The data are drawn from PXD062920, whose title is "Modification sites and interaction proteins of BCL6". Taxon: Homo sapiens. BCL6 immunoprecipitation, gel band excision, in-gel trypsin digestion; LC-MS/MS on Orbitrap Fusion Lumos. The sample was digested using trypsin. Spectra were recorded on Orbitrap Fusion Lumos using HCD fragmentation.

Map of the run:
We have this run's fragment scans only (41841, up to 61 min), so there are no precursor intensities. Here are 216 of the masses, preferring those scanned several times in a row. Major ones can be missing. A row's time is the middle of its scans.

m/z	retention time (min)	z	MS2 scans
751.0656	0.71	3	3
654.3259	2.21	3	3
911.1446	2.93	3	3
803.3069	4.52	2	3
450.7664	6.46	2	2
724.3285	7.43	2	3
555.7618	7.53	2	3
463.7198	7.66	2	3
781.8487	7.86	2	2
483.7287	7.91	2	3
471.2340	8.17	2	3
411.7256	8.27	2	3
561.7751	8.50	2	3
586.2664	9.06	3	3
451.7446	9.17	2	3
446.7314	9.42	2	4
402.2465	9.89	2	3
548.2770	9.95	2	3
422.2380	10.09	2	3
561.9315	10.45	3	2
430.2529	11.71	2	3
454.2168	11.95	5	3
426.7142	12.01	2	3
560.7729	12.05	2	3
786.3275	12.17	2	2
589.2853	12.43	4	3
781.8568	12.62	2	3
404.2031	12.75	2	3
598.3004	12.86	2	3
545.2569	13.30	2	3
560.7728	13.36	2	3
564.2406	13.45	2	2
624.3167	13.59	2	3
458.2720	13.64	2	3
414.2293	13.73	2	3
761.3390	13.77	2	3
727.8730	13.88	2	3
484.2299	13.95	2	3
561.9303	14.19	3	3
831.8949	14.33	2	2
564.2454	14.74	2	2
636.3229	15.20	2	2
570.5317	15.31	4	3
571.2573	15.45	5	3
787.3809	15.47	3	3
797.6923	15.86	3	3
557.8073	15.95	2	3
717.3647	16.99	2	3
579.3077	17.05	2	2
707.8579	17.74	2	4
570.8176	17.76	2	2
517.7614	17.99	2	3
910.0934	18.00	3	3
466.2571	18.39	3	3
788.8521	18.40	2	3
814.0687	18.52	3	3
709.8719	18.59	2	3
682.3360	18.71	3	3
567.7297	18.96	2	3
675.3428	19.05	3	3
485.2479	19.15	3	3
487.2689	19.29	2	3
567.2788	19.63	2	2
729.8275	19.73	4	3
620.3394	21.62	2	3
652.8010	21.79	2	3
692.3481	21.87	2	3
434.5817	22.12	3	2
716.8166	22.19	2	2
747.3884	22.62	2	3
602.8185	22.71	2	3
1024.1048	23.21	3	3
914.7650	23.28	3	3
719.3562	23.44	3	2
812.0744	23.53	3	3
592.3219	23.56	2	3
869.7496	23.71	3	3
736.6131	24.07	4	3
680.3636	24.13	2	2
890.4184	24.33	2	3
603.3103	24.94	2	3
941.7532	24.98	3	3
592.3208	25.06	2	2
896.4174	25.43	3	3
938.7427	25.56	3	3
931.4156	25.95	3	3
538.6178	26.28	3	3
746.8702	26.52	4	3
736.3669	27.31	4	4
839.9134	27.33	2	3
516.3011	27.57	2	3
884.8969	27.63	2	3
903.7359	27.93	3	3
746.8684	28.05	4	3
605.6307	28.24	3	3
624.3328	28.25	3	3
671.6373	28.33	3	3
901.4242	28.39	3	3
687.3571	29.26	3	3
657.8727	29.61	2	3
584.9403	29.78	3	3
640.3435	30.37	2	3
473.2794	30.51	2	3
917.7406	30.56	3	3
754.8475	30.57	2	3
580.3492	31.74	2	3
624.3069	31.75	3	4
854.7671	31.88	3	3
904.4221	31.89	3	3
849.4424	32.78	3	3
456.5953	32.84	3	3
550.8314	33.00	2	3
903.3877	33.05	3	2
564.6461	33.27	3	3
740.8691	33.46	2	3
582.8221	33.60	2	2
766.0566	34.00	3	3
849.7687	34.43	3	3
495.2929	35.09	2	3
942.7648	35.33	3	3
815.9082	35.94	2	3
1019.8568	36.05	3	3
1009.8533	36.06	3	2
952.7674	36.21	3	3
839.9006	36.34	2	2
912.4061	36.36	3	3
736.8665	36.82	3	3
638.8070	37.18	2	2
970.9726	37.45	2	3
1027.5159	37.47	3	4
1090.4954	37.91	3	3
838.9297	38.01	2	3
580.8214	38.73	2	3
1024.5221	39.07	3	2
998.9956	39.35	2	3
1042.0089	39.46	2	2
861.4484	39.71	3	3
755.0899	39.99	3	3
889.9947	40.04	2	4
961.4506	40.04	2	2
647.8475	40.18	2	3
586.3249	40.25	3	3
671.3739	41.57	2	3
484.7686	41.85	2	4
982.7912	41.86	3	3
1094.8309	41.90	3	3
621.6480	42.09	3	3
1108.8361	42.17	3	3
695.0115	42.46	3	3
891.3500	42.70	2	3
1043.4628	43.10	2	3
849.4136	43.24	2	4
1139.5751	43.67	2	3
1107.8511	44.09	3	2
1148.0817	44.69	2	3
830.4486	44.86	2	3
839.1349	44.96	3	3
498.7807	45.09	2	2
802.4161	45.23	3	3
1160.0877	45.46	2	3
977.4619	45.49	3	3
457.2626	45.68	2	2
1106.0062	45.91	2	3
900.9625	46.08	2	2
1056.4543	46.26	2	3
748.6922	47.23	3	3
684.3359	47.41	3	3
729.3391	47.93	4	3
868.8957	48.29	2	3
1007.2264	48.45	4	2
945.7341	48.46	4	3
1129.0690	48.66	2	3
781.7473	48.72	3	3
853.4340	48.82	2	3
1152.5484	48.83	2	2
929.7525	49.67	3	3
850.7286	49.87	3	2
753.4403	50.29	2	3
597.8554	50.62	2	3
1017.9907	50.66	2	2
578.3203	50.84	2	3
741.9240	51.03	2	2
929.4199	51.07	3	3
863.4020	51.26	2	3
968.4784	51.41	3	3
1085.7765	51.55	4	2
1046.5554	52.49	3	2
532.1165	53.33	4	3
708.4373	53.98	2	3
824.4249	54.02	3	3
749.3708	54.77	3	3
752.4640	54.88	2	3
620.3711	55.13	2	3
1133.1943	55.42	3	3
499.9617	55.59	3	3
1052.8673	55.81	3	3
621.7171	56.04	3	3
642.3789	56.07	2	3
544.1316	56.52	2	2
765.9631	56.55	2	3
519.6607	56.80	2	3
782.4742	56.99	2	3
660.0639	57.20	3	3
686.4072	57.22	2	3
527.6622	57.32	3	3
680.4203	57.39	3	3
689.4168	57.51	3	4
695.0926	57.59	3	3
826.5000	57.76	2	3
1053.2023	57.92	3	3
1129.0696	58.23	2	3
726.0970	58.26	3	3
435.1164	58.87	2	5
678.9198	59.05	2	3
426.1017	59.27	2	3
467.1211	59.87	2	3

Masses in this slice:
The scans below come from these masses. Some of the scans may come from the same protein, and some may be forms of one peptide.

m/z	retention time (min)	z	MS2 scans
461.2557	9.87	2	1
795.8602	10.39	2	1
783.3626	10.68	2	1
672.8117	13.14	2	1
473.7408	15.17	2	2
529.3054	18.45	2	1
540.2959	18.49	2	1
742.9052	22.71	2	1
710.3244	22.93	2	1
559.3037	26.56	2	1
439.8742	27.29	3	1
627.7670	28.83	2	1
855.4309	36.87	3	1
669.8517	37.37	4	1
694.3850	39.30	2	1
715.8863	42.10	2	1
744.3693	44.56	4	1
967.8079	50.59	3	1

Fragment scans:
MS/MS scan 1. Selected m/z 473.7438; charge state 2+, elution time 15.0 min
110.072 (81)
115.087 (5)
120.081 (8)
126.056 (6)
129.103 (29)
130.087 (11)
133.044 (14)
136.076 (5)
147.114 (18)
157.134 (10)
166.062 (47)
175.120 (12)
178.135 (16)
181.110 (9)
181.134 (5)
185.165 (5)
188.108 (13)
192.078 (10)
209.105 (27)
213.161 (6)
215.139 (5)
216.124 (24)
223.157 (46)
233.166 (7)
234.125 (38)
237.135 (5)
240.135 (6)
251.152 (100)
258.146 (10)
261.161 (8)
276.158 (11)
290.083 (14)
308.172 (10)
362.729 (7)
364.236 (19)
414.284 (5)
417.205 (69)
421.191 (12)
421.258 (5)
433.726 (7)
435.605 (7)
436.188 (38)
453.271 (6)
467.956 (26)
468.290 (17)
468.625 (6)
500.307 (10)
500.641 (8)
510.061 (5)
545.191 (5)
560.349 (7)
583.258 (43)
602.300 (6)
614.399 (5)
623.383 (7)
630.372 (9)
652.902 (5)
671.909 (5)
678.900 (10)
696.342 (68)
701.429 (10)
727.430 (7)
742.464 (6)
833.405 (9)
Explained peaks: [(147.114, "y1 +K"), (276.158, "y2 +E"), (436.188, "y3 +C[Carbamidomethyl]"), (583.258, "y4 +F"), (696.342, "y5 +L"), (833.405, "y6 +H"), (417.205, "y6 2+"), (251.152, "b2 +LH"), (364.236, "b3 +L"), (129.103, "y1-H2O"), (130.087, "y1-NH3"), (258.146, "y2-H2O"), (223.157, "a2"), (233.166, "int(LF-CO)"), (261.161, "int(LF)"), (290.083, "int(C[Carbamidomethyl]E)"), (421.191, "int(LFC[Carbamidomethyl])"), (110.072, "immonium H"), (120.081, "immonium F"), (133.044, "immonium C(cam)")]
Top candidate: LHLFC[Carbamidomethyl]EK
Match confidence: 0.99

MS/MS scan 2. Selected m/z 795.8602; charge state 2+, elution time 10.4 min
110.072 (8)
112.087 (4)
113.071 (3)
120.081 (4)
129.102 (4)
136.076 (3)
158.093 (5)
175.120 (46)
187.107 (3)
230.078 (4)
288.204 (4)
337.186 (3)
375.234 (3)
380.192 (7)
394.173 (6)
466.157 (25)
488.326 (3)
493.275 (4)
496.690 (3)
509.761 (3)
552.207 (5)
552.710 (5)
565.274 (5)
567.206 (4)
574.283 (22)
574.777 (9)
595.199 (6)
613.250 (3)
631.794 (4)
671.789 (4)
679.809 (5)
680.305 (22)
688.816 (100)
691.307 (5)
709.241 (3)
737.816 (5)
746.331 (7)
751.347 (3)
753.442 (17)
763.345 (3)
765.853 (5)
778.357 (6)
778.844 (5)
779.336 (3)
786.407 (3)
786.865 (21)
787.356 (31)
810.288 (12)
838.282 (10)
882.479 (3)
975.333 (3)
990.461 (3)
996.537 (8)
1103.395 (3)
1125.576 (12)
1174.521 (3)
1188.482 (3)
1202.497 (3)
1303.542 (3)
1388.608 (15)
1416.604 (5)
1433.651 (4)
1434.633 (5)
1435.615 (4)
Explained peaks: [(175.120, "y1 +R"), (288.204, "y2 +L"), (375.234, "y3 +S"), (488.326, "y4 +L"), (753.442, "y6 +HQ"), (882.479, "y7 +E"), (996.537, "y8 +N"), (1125.576, "y9 +E"), (631.794, "y10 2+ +D[Cation:Na]"), (688.816, "y11 2+ +N"), (746.331, "y12 2+ +D"), (466.157, "b4"), (595.199, "b5 +E"), (709.241, "b6 +N"), (838.282, "b7 +E"), (975.333, "b8 +H"), (1103.395, "b9 +Q"), (552.207, "b9 2+"), (1303.542, "b11 +LS"), (1416.604, "b12 +L"), (158.093, "y1-NH3"), (679.809, "y11-H2O 2+"), (680.305, "y11-NH3 2+"), (737.816, "y12-NH3 2+"), (187.107, "a2"), (567.206, "a5"), (810.288, "a7"), (1388.608, "a12"), (786.865, "prec-H2O 2+"), (787.356, "prec-NH3 2+"), (230.078, "int(DN)"), (110.072, "immonium H"), (112.087, "immonium R-NH3"), (552.710, "b9 2+ M+1")]
Top candidate: VDNDENEHQLSLR, carrying a sodium ion in place of a proton (+21.982 Da) at an undetermined site
Match confidence: 0.90

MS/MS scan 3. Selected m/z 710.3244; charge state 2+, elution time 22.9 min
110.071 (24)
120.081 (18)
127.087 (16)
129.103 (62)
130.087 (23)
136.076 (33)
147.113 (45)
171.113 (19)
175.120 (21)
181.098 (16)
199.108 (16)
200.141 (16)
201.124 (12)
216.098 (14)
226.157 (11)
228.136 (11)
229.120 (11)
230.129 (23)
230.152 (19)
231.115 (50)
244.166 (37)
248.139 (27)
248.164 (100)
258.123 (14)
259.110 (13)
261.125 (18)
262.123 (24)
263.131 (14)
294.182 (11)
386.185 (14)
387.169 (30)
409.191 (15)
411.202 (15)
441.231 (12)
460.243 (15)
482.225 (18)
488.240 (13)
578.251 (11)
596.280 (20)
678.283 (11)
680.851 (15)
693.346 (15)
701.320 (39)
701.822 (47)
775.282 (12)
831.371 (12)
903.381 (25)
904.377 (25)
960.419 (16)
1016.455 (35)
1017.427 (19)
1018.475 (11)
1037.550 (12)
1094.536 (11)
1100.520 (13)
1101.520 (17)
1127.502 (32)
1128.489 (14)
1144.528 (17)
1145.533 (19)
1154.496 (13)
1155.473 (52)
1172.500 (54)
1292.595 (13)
Explained peaks: [(147.113, "y1 +K"), (248.164, "y2 +T"), (460.243, "y4 +PD"), (903.381, "y7 +YE[Cation:Na]E"), (1016.455, "y8 +L"), (1144.528, "y9 +Q"), (831.371, "b6"), (960.419, "b7 +E"), (1172.500, "b9 +PD"), (129.103, "y1-H2O"), (130.087, "y1-NH3"), (230.152, "y2-H2O"), (1127.502, "y9-NH3"), (258.123, "b2-H2O"), (259.110, "b2-NH3"), (386.185, "b3-H2O"), (387.169, "b3-NH3"), (1154.496, "b9-H2O"), (1155.473, "b9-NH3"), (248.139, "a2"), (701.320, "prec-H2O 2+"), (701.822, "prec-NH3 2+"), (120.081, "immonium F"), (136.076, "immonium Y"), (904.377, "y7 M+1"), (1145.533, "y9 M+1")]
Top candidate: QFQLYEEPDTK and a sodium ion in place of a proton (+21.982 Da), position not fixed by the fragments
Match confidence: 0.90

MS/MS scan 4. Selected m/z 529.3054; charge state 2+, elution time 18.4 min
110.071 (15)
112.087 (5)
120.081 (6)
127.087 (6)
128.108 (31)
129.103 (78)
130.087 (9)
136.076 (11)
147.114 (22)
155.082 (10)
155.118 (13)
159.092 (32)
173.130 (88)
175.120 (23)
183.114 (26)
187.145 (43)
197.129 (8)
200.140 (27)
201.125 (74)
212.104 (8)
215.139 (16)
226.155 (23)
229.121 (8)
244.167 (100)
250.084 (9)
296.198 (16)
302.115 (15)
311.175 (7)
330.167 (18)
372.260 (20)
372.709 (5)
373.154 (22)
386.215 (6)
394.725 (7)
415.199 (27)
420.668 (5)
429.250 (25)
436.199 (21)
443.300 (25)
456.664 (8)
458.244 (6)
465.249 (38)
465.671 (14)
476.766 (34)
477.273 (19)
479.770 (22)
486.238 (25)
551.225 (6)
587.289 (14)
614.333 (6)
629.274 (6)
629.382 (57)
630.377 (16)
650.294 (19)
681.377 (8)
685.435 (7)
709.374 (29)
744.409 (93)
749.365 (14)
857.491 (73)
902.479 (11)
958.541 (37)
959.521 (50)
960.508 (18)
Explained peaks: [(147.114, "y1 +K"), (244.167, "y2 +P"), (372.260, "y3 +K"), (443.300, "y4 +A"), (629.382, "y5 +W"), (744.409, "y6 +D"), (372.709, "y6 2+"), (857.491, "y7 +L"), (429.250, "y7 2+"), (958.541, "y8 +T"), (479.770, "y8 2+"), (201.125, "b2 +VT"), (129.103, "y1-H2O"), (130.087, "y1-NH3"), (226.155, "y2-H2O"), (183.114, "b2-H2O"), (296.198, "b3-H2O"), (173.130, "a2"), (187.145, "int(TL-CO)"), (197.129, "int(TL-H2O)"), (200.140, "int(AK)"), (215.139, "int(TL)"), (229.121, "int(LD)"), (302.115, "int(DW)"), (330.167, "int(TLD)"), (373.154, "int(DWA)"), (415.199, "int(LDW)"), (486.238, "int(LDWA)"), (159.092, "immonium W")]
Top candidate: VTLDWAKPK
Match confidence: 0.99

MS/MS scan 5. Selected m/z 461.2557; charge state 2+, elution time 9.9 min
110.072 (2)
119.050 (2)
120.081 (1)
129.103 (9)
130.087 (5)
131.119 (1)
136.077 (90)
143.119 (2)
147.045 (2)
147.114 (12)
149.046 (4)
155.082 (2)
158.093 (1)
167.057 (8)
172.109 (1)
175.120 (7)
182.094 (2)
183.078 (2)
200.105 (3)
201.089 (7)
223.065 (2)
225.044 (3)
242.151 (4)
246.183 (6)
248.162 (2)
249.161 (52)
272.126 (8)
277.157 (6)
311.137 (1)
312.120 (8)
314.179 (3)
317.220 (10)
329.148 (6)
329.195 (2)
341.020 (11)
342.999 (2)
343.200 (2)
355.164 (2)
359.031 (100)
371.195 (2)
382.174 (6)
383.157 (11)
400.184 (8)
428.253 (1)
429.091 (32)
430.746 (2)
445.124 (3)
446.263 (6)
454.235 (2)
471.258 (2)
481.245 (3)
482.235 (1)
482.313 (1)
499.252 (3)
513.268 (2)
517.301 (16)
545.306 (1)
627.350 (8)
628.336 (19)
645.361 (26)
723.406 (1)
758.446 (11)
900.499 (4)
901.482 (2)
Explained peaks: [(147.114, "y1 +K"), (246.183, "y2 +V"), (317.220, "y3 +A"), (446.263, "y4 +E"), (517.301, "y5 +A"), (645.361, "y6 +Q"), (758.446, "y7 +L"), (277.157, "b2 +YL"), (129.103, "y1-H2O"), (130.087, "y1-NH3"), (428.253, "y4-H2O"), (627.350, "y6-H2O"), (628.336, "y6-NH3"), (314.179, "y6-H2O 2+"), (249.161, "a2"), (172.109, "int(QA-CO)"), (183.078, "int(AE-H2O)"), (200.105, "int(QA)"), (201.089, "int(AE)"), (242.151, "int(LQ)"), (272.126, "int(AEA)"), (311.137, "int(QAE-H2O)"), (329.148, "int(QAE)"), (371.195, "int(AEAV)"), (400.184, "int(QAEA)"), (136.077, "immonium Y")]
Top candidate: YLQAEAVK
Match confidence: 0.99

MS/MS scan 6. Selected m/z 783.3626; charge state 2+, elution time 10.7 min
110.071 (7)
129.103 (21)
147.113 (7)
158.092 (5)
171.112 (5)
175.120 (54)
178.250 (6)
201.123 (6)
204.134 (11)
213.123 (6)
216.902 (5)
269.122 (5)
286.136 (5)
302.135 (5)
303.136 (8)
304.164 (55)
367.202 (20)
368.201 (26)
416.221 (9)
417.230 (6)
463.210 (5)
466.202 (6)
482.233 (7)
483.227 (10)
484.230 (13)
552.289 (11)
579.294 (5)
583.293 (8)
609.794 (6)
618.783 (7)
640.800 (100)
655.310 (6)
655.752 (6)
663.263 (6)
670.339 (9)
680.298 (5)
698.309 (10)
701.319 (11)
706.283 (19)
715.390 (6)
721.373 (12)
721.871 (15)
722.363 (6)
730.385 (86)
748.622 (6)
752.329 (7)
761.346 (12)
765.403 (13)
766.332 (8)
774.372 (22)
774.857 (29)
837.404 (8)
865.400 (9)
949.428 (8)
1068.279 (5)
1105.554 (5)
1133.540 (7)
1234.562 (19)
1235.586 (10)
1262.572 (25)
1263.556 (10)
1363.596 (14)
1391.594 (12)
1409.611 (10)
Explained peaks: none
Top candidate: none found

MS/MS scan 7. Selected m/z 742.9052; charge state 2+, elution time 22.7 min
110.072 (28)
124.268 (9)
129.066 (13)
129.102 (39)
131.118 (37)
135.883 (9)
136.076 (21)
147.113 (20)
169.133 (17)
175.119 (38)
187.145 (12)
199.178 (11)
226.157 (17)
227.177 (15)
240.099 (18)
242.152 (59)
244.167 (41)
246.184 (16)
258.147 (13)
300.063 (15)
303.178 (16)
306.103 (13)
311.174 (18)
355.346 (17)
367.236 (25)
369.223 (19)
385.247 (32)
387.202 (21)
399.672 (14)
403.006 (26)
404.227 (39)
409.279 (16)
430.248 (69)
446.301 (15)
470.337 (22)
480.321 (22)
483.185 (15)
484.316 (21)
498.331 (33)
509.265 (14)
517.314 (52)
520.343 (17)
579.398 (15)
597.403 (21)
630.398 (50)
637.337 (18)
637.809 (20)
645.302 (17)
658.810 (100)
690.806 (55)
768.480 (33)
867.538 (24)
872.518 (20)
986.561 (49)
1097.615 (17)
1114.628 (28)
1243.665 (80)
Explained peaks: [(175.119, "y1 +R"), (303.178, "y2 +Q"), (404.227, "y3 +T"), (517.314, "y4 +I"), (630.398, "y5 +I"), (872.518, "y7 +EL"), (986.561, "y8 +N"), (1114.628, "y9 +Q"), (1243.665, "y10 +E"), (242.152, "b2 +LQ"), (387.202, "y3-NH3"), (1097.615, "y9-NH3")]
Top candidate: LQEQNELIITQR
Match confidence: 0.99

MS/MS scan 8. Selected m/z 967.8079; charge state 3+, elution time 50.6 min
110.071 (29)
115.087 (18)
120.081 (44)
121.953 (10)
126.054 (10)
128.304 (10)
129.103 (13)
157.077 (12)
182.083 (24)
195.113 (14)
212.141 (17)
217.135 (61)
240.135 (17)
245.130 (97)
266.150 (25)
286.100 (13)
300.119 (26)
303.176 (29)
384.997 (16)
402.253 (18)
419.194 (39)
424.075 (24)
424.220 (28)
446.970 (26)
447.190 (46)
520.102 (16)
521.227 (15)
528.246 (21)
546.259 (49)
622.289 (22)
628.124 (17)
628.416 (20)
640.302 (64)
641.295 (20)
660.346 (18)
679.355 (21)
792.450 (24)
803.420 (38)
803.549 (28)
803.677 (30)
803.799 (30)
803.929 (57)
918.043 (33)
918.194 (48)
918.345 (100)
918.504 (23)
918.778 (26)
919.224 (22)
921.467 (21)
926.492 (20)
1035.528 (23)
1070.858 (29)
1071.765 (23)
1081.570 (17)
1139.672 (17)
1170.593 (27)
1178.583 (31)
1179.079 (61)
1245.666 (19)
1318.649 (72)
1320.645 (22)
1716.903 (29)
Explained peaks: [(303.176, "y3 +GGR[Methyl]"), (402.253, "y4 +V"), (679.355, "y6 +NY"), (792.450, "y7 +L"), (921.467, "y8 +E"), (1035.528, "y9 +N"), (1318.649, "y11 +PW"), (1716.903, "y15"), (1178.583, "y22 2+"), (300.119, "b3 +SDP"), (447.190, "b4 +F"), (546.259, "b5 +V"), (528.246, "b5-H2O"), (419.194, "a4"), (240.135, "int(PAA)"), (266.150, "int(PPA)"), (424.220, "int(PPAAS)"), (120.081, "immonium F"), (1179.079, "y22 2+ M+1")]
Top candidate: SDPFVPPAASSEPLSTPWNELNYVGGR[Methyl]
Match confidence: 0.40
Next best: something else (0.60)

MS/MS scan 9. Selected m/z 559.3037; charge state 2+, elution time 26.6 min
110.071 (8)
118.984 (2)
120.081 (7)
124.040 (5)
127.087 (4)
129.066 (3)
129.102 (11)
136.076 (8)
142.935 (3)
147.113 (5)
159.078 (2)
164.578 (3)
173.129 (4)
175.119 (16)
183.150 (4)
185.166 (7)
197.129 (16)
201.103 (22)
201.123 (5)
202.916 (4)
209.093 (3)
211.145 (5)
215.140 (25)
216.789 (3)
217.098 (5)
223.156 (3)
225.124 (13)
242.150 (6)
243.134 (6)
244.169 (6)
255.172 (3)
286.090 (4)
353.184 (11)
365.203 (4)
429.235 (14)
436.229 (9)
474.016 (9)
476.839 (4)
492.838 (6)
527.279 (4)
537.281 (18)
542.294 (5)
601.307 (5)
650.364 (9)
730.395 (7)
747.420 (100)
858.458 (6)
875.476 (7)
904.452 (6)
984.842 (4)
Explained peaks: [(175.119, "y1 +R"), (436.229, "y3 +FN"), (537.281, "y4 +T"), (650.364, "y5 +L"), (747.420, "y6 +P"), (875.476, "y7 +Q"), (243.134, "b2 +EL"), (730.395, "y6-NH3"), (365.203, "y6-H2O 2+"), (858.458, "y7-NH3"), (429.235, "y7-H2O 2+"), (225.124, "b2-H2O"), (353.184, "b3-H2O"), (215.140, "a2"), (183.150, "int(PL-CO)"), (211.145, "int(PL)"), (242.150, "int(LQ)"), (120.081, "immonium F")]
Top candidate: ELQPLTFNR
Match confidence: 0.99

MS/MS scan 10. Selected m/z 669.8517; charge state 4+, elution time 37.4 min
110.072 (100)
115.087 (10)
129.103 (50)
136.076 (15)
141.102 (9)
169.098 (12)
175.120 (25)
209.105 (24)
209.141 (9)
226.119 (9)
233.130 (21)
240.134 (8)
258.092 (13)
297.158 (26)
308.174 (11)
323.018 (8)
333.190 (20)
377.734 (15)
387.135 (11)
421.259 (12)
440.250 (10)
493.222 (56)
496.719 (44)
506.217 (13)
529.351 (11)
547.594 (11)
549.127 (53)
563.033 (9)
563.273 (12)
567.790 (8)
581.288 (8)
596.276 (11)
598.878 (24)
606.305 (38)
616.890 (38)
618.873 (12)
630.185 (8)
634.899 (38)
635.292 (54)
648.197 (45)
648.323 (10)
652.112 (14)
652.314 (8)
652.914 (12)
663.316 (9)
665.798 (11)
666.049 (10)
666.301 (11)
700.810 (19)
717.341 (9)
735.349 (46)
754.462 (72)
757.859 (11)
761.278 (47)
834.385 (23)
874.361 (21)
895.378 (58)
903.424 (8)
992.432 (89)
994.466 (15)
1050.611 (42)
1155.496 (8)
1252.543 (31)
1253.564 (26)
Explained peaks: [(175.120, "y1 +R"), (529.351, "y4 +LLQ"), (754.462, "y6 +PQ"), (377.734, "y6 2+"), (1050.611, "y9 +PAQ"), (635.292, "b11 2+"), (700.810, "b12 2+ +M"), (1252.543, "b11-NH3"), (297.158, "int(PAQ)"), (110.072, "immonium H")]
Top candidate: KIEAAHC[Carbamidomethyl]LAC[Carbamidomethyl]DMLIPAQPQLLQR
Match confidence: 0.90

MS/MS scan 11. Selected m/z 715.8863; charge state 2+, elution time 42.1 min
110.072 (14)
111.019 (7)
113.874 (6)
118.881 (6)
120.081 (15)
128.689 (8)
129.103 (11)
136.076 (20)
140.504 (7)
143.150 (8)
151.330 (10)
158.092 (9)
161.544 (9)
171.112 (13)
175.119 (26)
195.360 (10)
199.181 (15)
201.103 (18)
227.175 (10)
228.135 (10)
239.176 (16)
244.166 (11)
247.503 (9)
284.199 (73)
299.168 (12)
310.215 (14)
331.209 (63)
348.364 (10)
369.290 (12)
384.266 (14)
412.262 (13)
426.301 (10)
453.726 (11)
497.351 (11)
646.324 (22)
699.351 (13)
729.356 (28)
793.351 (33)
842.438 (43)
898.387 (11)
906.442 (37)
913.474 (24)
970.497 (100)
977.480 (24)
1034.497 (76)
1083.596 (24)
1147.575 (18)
Explained peaks: [(175.119, "y1 +R"), (331.209, "y3 +GV"), (646.324, "y6 +AED"), (793.351, "y7 +M[Oxidation]"), (906.442, "y8 +L"), (453.726, "y8 2+"), (977.480, "y9 +A"), (1034.497, "y10 +G"), (1147.575, "y11 +L"), (171.112, "b2 +LG"), (284.199, "b3 +L"), (158.092, "y1-NH3"), (729.356, "y7-CH4SO"), (842.438, "y8-CH4SO"), (913.474, "y9-CH4SO"), (970.497, "y10-CH4SO"), (199.181, "int(LL-CO)"), (227.175, "int(LL)")]
Top candidate: LGLLGALM[Oxidation]AEDGVR
Match confidence: 0.99

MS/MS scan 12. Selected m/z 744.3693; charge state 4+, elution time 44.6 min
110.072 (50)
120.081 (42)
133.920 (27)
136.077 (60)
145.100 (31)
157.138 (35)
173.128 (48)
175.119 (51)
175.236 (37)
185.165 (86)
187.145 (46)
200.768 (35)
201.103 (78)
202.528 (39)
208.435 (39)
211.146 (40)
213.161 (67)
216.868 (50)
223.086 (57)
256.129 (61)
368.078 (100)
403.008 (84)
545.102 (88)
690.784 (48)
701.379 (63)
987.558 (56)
Explained peaks: none
Top candidate: unidentified

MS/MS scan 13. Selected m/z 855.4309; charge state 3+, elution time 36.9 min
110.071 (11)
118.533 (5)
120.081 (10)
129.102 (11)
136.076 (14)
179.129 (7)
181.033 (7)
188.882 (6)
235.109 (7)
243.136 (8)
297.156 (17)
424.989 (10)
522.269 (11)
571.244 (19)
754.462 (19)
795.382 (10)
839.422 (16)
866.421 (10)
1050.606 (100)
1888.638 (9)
Explained peaks: [(754.462, "y6"), (1050.606, "y9 +PAQ"), (243.136, "b2 +IE"), (522.269, "b5 +AAH"), (795.382, "b7 +C[Carbamidomethyl]L"), (866.421, "b8 +A"), (571.244, "b10 2+ +C[Carbamidomethyl]D"), (297.156, "int(PAQ)"), (110.071, "immonium H")]
Top candidate: IEAAHC[Carbamidomethyl]LAC[Carbamidomethyl]DM[Oxidation]LIPAQPQLLQR
Match confidence: 0.90

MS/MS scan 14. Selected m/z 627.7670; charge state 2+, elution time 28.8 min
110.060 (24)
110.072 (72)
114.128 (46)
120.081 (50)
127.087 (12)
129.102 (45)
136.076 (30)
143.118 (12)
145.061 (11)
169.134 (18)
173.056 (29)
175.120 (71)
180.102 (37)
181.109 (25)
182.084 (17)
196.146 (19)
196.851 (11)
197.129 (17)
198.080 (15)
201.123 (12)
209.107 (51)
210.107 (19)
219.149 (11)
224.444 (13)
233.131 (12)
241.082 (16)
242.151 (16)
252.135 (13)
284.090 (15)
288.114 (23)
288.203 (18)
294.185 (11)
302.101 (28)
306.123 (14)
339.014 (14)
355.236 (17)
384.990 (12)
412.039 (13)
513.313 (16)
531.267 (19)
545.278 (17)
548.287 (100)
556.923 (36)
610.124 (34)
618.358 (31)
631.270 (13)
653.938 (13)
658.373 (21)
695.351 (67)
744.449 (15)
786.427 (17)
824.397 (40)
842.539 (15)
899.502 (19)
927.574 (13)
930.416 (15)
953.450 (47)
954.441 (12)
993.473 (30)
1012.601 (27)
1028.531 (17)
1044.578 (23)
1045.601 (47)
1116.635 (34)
Explained peaks: [(175.120, "y1 +R"), (548.287, "y4 +PFE"), (695.351, "y5 +F"), (824.397, "y6 +E"), (953.450, "y7 +E"), (173.056, "b2 +DG"), (302.101, "b3 +E"), (531.267, "y4-NH3"), (284.090, "b3-H2O"), (145.061, "a2"), (120.081, "immonium F")]
Top candidate: DGEEEFPFER
Match confidence: 0.99

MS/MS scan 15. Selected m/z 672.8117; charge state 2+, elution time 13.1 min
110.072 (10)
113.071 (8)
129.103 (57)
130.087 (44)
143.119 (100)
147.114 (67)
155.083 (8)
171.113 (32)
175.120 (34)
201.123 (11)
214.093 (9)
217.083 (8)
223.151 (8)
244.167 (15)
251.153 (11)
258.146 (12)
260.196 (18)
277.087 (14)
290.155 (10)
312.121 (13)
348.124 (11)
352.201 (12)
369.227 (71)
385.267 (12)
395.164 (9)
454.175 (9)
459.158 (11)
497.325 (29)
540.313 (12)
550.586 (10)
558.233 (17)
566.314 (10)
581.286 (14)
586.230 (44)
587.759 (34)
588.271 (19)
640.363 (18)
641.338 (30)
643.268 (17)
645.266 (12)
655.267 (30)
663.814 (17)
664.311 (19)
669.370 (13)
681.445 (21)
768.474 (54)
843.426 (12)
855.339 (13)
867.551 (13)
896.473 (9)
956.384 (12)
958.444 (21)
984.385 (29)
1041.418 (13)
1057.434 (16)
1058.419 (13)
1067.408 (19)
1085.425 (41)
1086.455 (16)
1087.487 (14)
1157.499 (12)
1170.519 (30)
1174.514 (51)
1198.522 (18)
Explained peaks: [(147.114, "y1 +K"), (260.196, "y2 +L"), (958.444, "y8"), (1087.487, "y9 +E"), (1174.514, "y10 +S"), (587.759, "y10 2+"), (171.113, "b2 +GL"), (258.146, "b3 +S"), (855.339, "b8"), (984.385, "b9 +E"), (1085.425, "b10 +T"), (1198.522, "b11 +L"), (129.103, "y1-H2O"), (130.087, "y1-NH3"), (1157.499, "y10-NH3"), (1067.408, "b10-H2O"), (143.119, "a2"), (956.384, "a9"), (1057.434, "a10"), (1170.519, "a11"), (663.814, "prec-H2O 2+"), (664.311, "prec-NH3 2+")]
Top candidate: GLSEDTTEETLK, carrying a sodium ion in place of a proton (+21.982 Da) at an undetermined site
Match confidence: 0.90

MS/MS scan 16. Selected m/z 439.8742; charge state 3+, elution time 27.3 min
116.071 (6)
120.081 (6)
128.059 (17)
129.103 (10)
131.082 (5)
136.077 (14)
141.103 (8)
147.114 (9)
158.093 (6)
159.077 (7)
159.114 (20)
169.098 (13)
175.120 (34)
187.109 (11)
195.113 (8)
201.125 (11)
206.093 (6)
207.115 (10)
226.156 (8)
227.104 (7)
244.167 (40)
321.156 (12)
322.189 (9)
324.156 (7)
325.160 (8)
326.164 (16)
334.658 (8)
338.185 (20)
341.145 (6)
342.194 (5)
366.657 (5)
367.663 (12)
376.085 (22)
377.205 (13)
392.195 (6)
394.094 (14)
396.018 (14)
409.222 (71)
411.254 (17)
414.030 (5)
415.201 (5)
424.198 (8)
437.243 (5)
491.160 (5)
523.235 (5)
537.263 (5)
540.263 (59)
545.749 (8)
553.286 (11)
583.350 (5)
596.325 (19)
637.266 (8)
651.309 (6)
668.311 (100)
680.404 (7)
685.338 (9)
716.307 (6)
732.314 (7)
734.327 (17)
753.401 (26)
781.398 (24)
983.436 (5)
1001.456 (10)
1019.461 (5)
Explained peaks: none
Top candidate: not identified

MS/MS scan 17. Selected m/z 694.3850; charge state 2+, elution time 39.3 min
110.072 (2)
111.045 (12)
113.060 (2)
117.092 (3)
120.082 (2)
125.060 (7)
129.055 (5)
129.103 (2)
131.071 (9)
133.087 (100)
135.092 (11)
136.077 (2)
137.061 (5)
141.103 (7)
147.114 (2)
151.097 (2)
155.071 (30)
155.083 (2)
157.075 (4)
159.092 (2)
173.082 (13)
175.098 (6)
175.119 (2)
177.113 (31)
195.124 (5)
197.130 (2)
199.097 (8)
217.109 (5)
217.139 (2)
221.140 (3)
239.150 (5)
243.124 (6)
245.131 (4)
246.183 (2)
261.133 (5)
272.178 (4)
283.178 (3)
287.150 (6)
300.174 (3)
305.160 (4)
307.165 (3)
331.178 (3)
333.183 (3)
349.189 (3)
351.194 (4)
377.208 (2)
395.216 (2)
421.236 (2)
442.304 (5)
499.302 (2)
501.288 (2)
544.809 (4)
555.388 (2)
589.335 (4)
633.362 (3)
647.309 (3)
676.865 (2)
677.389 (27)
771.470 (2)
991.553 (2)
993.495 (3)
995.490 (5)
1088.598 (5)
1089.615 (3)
Explained peaks: [(147.114, "y1 +K"), (246.183, "y2 +V"), (442.304, "y4 +PV"), (555.388, "y5 +L"), (771.470, "y7 +SE"), (991.553, "y9 +GY"), (1088.598, "y10 +P"), (544.809, "y10 2+"), (300.174, "b2 +IW"), (129.103, "y1-H2O"), (272.178, "a2"), (136.077, "immonium Y"), (159.092, "immonium W")]
Top candidate: IWPGYSELPVVK
Match confidence: 0.90

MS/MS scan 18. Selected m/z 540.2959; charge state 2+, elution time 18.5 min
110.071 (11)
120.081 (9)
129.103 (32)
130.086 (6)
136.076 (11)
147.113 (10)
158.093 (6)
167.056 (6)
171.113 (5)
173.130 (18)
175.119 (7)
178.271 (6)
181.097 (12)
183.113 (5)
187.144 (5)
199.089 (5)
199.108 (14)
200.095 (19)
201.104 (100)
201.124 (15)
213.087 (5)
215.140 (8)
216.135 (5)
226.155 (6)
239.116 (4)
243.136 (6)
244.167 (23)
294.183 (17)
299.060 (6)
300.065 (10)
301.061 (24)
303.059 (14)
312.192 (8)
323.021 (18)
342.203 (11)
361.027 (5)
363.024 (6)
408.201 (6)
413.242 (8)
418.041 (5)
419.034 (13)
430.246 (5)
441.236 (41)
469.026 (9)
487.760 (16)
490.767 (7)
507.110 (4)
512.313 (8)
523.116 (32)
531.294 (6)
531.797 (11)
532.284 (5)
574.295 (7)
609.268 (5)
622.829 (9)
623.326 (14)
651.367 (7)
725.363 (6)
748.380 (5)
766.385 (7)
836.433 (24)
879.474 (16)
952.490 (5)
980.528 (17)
Against scan 4, this peptide measures about 21.98 Da heavier. Recurring here: scan 4's b2, y1 and y2. Moved by the same mass, divided by the ion's charge: scan 4's y6 to 766.385, y7 to 879.474, y8 to 980.528, y8 2+ to 490.767.
Explained peaks: [(147.113, "y1 +K"), (244.167, "y2 +P"), (766.385, "y6"), (879.474, "y7 +L"), (980.528, "y8 +T"), (490.767, "y8 2+"), (201.124, "b2 +VT"), (836.433, "b7"), (129.103, "y1-H2O"), (130.086, "y1-NH3"), (226.155, "y2-H2O"), (748.380, "y6-H2O"), (183.113, "b2-H2O"), (173.130, "a2"), (531.294, "prec-H2O 2+")]
Top candidate: VTLDWAKPK with a sodium ion in place of a proton (+21.982 Da); the site is not settled
Match confidence: 0.90

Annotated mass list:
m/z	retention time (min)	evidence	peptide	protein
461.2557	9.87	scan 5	YLQAEAVK	SENP3
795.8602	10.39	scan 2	VDNDENEHQLSLR with a sodium ion in place of a proton (+21.982 Da); the site is not settled	NPM1
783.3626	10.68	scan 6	unknown	-
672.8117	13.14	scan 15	GLSEDTTEETLK with a sodium ion in place of a proton (+21.982 Da) (unlocalised)	NCL
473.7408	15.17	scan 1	LHLFC[Carbamidomethyl]EK	TRIM21
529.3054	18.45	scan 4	VTLDWAKPK	NCL
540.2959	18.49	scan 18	VTLDWAKPK and a sodium ion in place of a proton (+21.982 Da), position not fixed by the fragments	NCL
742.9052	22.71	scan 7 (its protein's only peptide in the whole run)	LQEQNELIITQR	DZIP1 (rests on one peptide)
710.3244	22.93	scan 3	QFQLYEEPDTK with a sodium ion in place of a proton (+21.982 Da); the site is not settled	AKAP8
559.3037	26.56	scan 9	ELQPLTFNR	RMI1
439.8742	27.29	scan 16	unknown	-
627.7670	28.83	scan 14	DGEEEFPFER	GGNBP2
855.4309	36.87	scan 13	IEAAHC[Carbamidomethyl]LAC[Carbamidomethyl]DM[Oxidation]LIPAQPQLLQR	AKAP8
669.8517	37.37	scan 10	KIEAAHC[Carbamidomethyl]LAC[Carbamidomethyl]DMLIPAQPQLLQR	AKAP8
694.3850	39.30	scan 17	IWPGYSELPVVK	CDK11A
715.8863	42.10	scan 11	LGLLGALM[Oxidation]AEDGVR	SENP3
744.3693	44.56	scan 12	unknown	-
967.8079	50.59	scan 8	SDPFVPPAASSEPLSTPWNELNYVGGR[Methyl] (only a guess)	AKAP8, if the peptide is right

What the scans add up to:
- Scans 3, 10 and 13: 3 peptides of A-kinase anchor protein 8 (AKAP8, O43823). These scans cover residues 307-317 and 475-497 of its 692 residues. Scan 8 may belong here too.
- Scans 4, 15 and 18: 2 peptides of Nucleolin (NCL, P19338). These scans cover residues 578-589 and 640-648 of its 710 residues.
- Scans 5 and 11: 2 peptides of Sentrin-specific protease 3 (SENP3, Q9H4L4). These scans cover residues 197-210 and 498-505 of its 574 residues.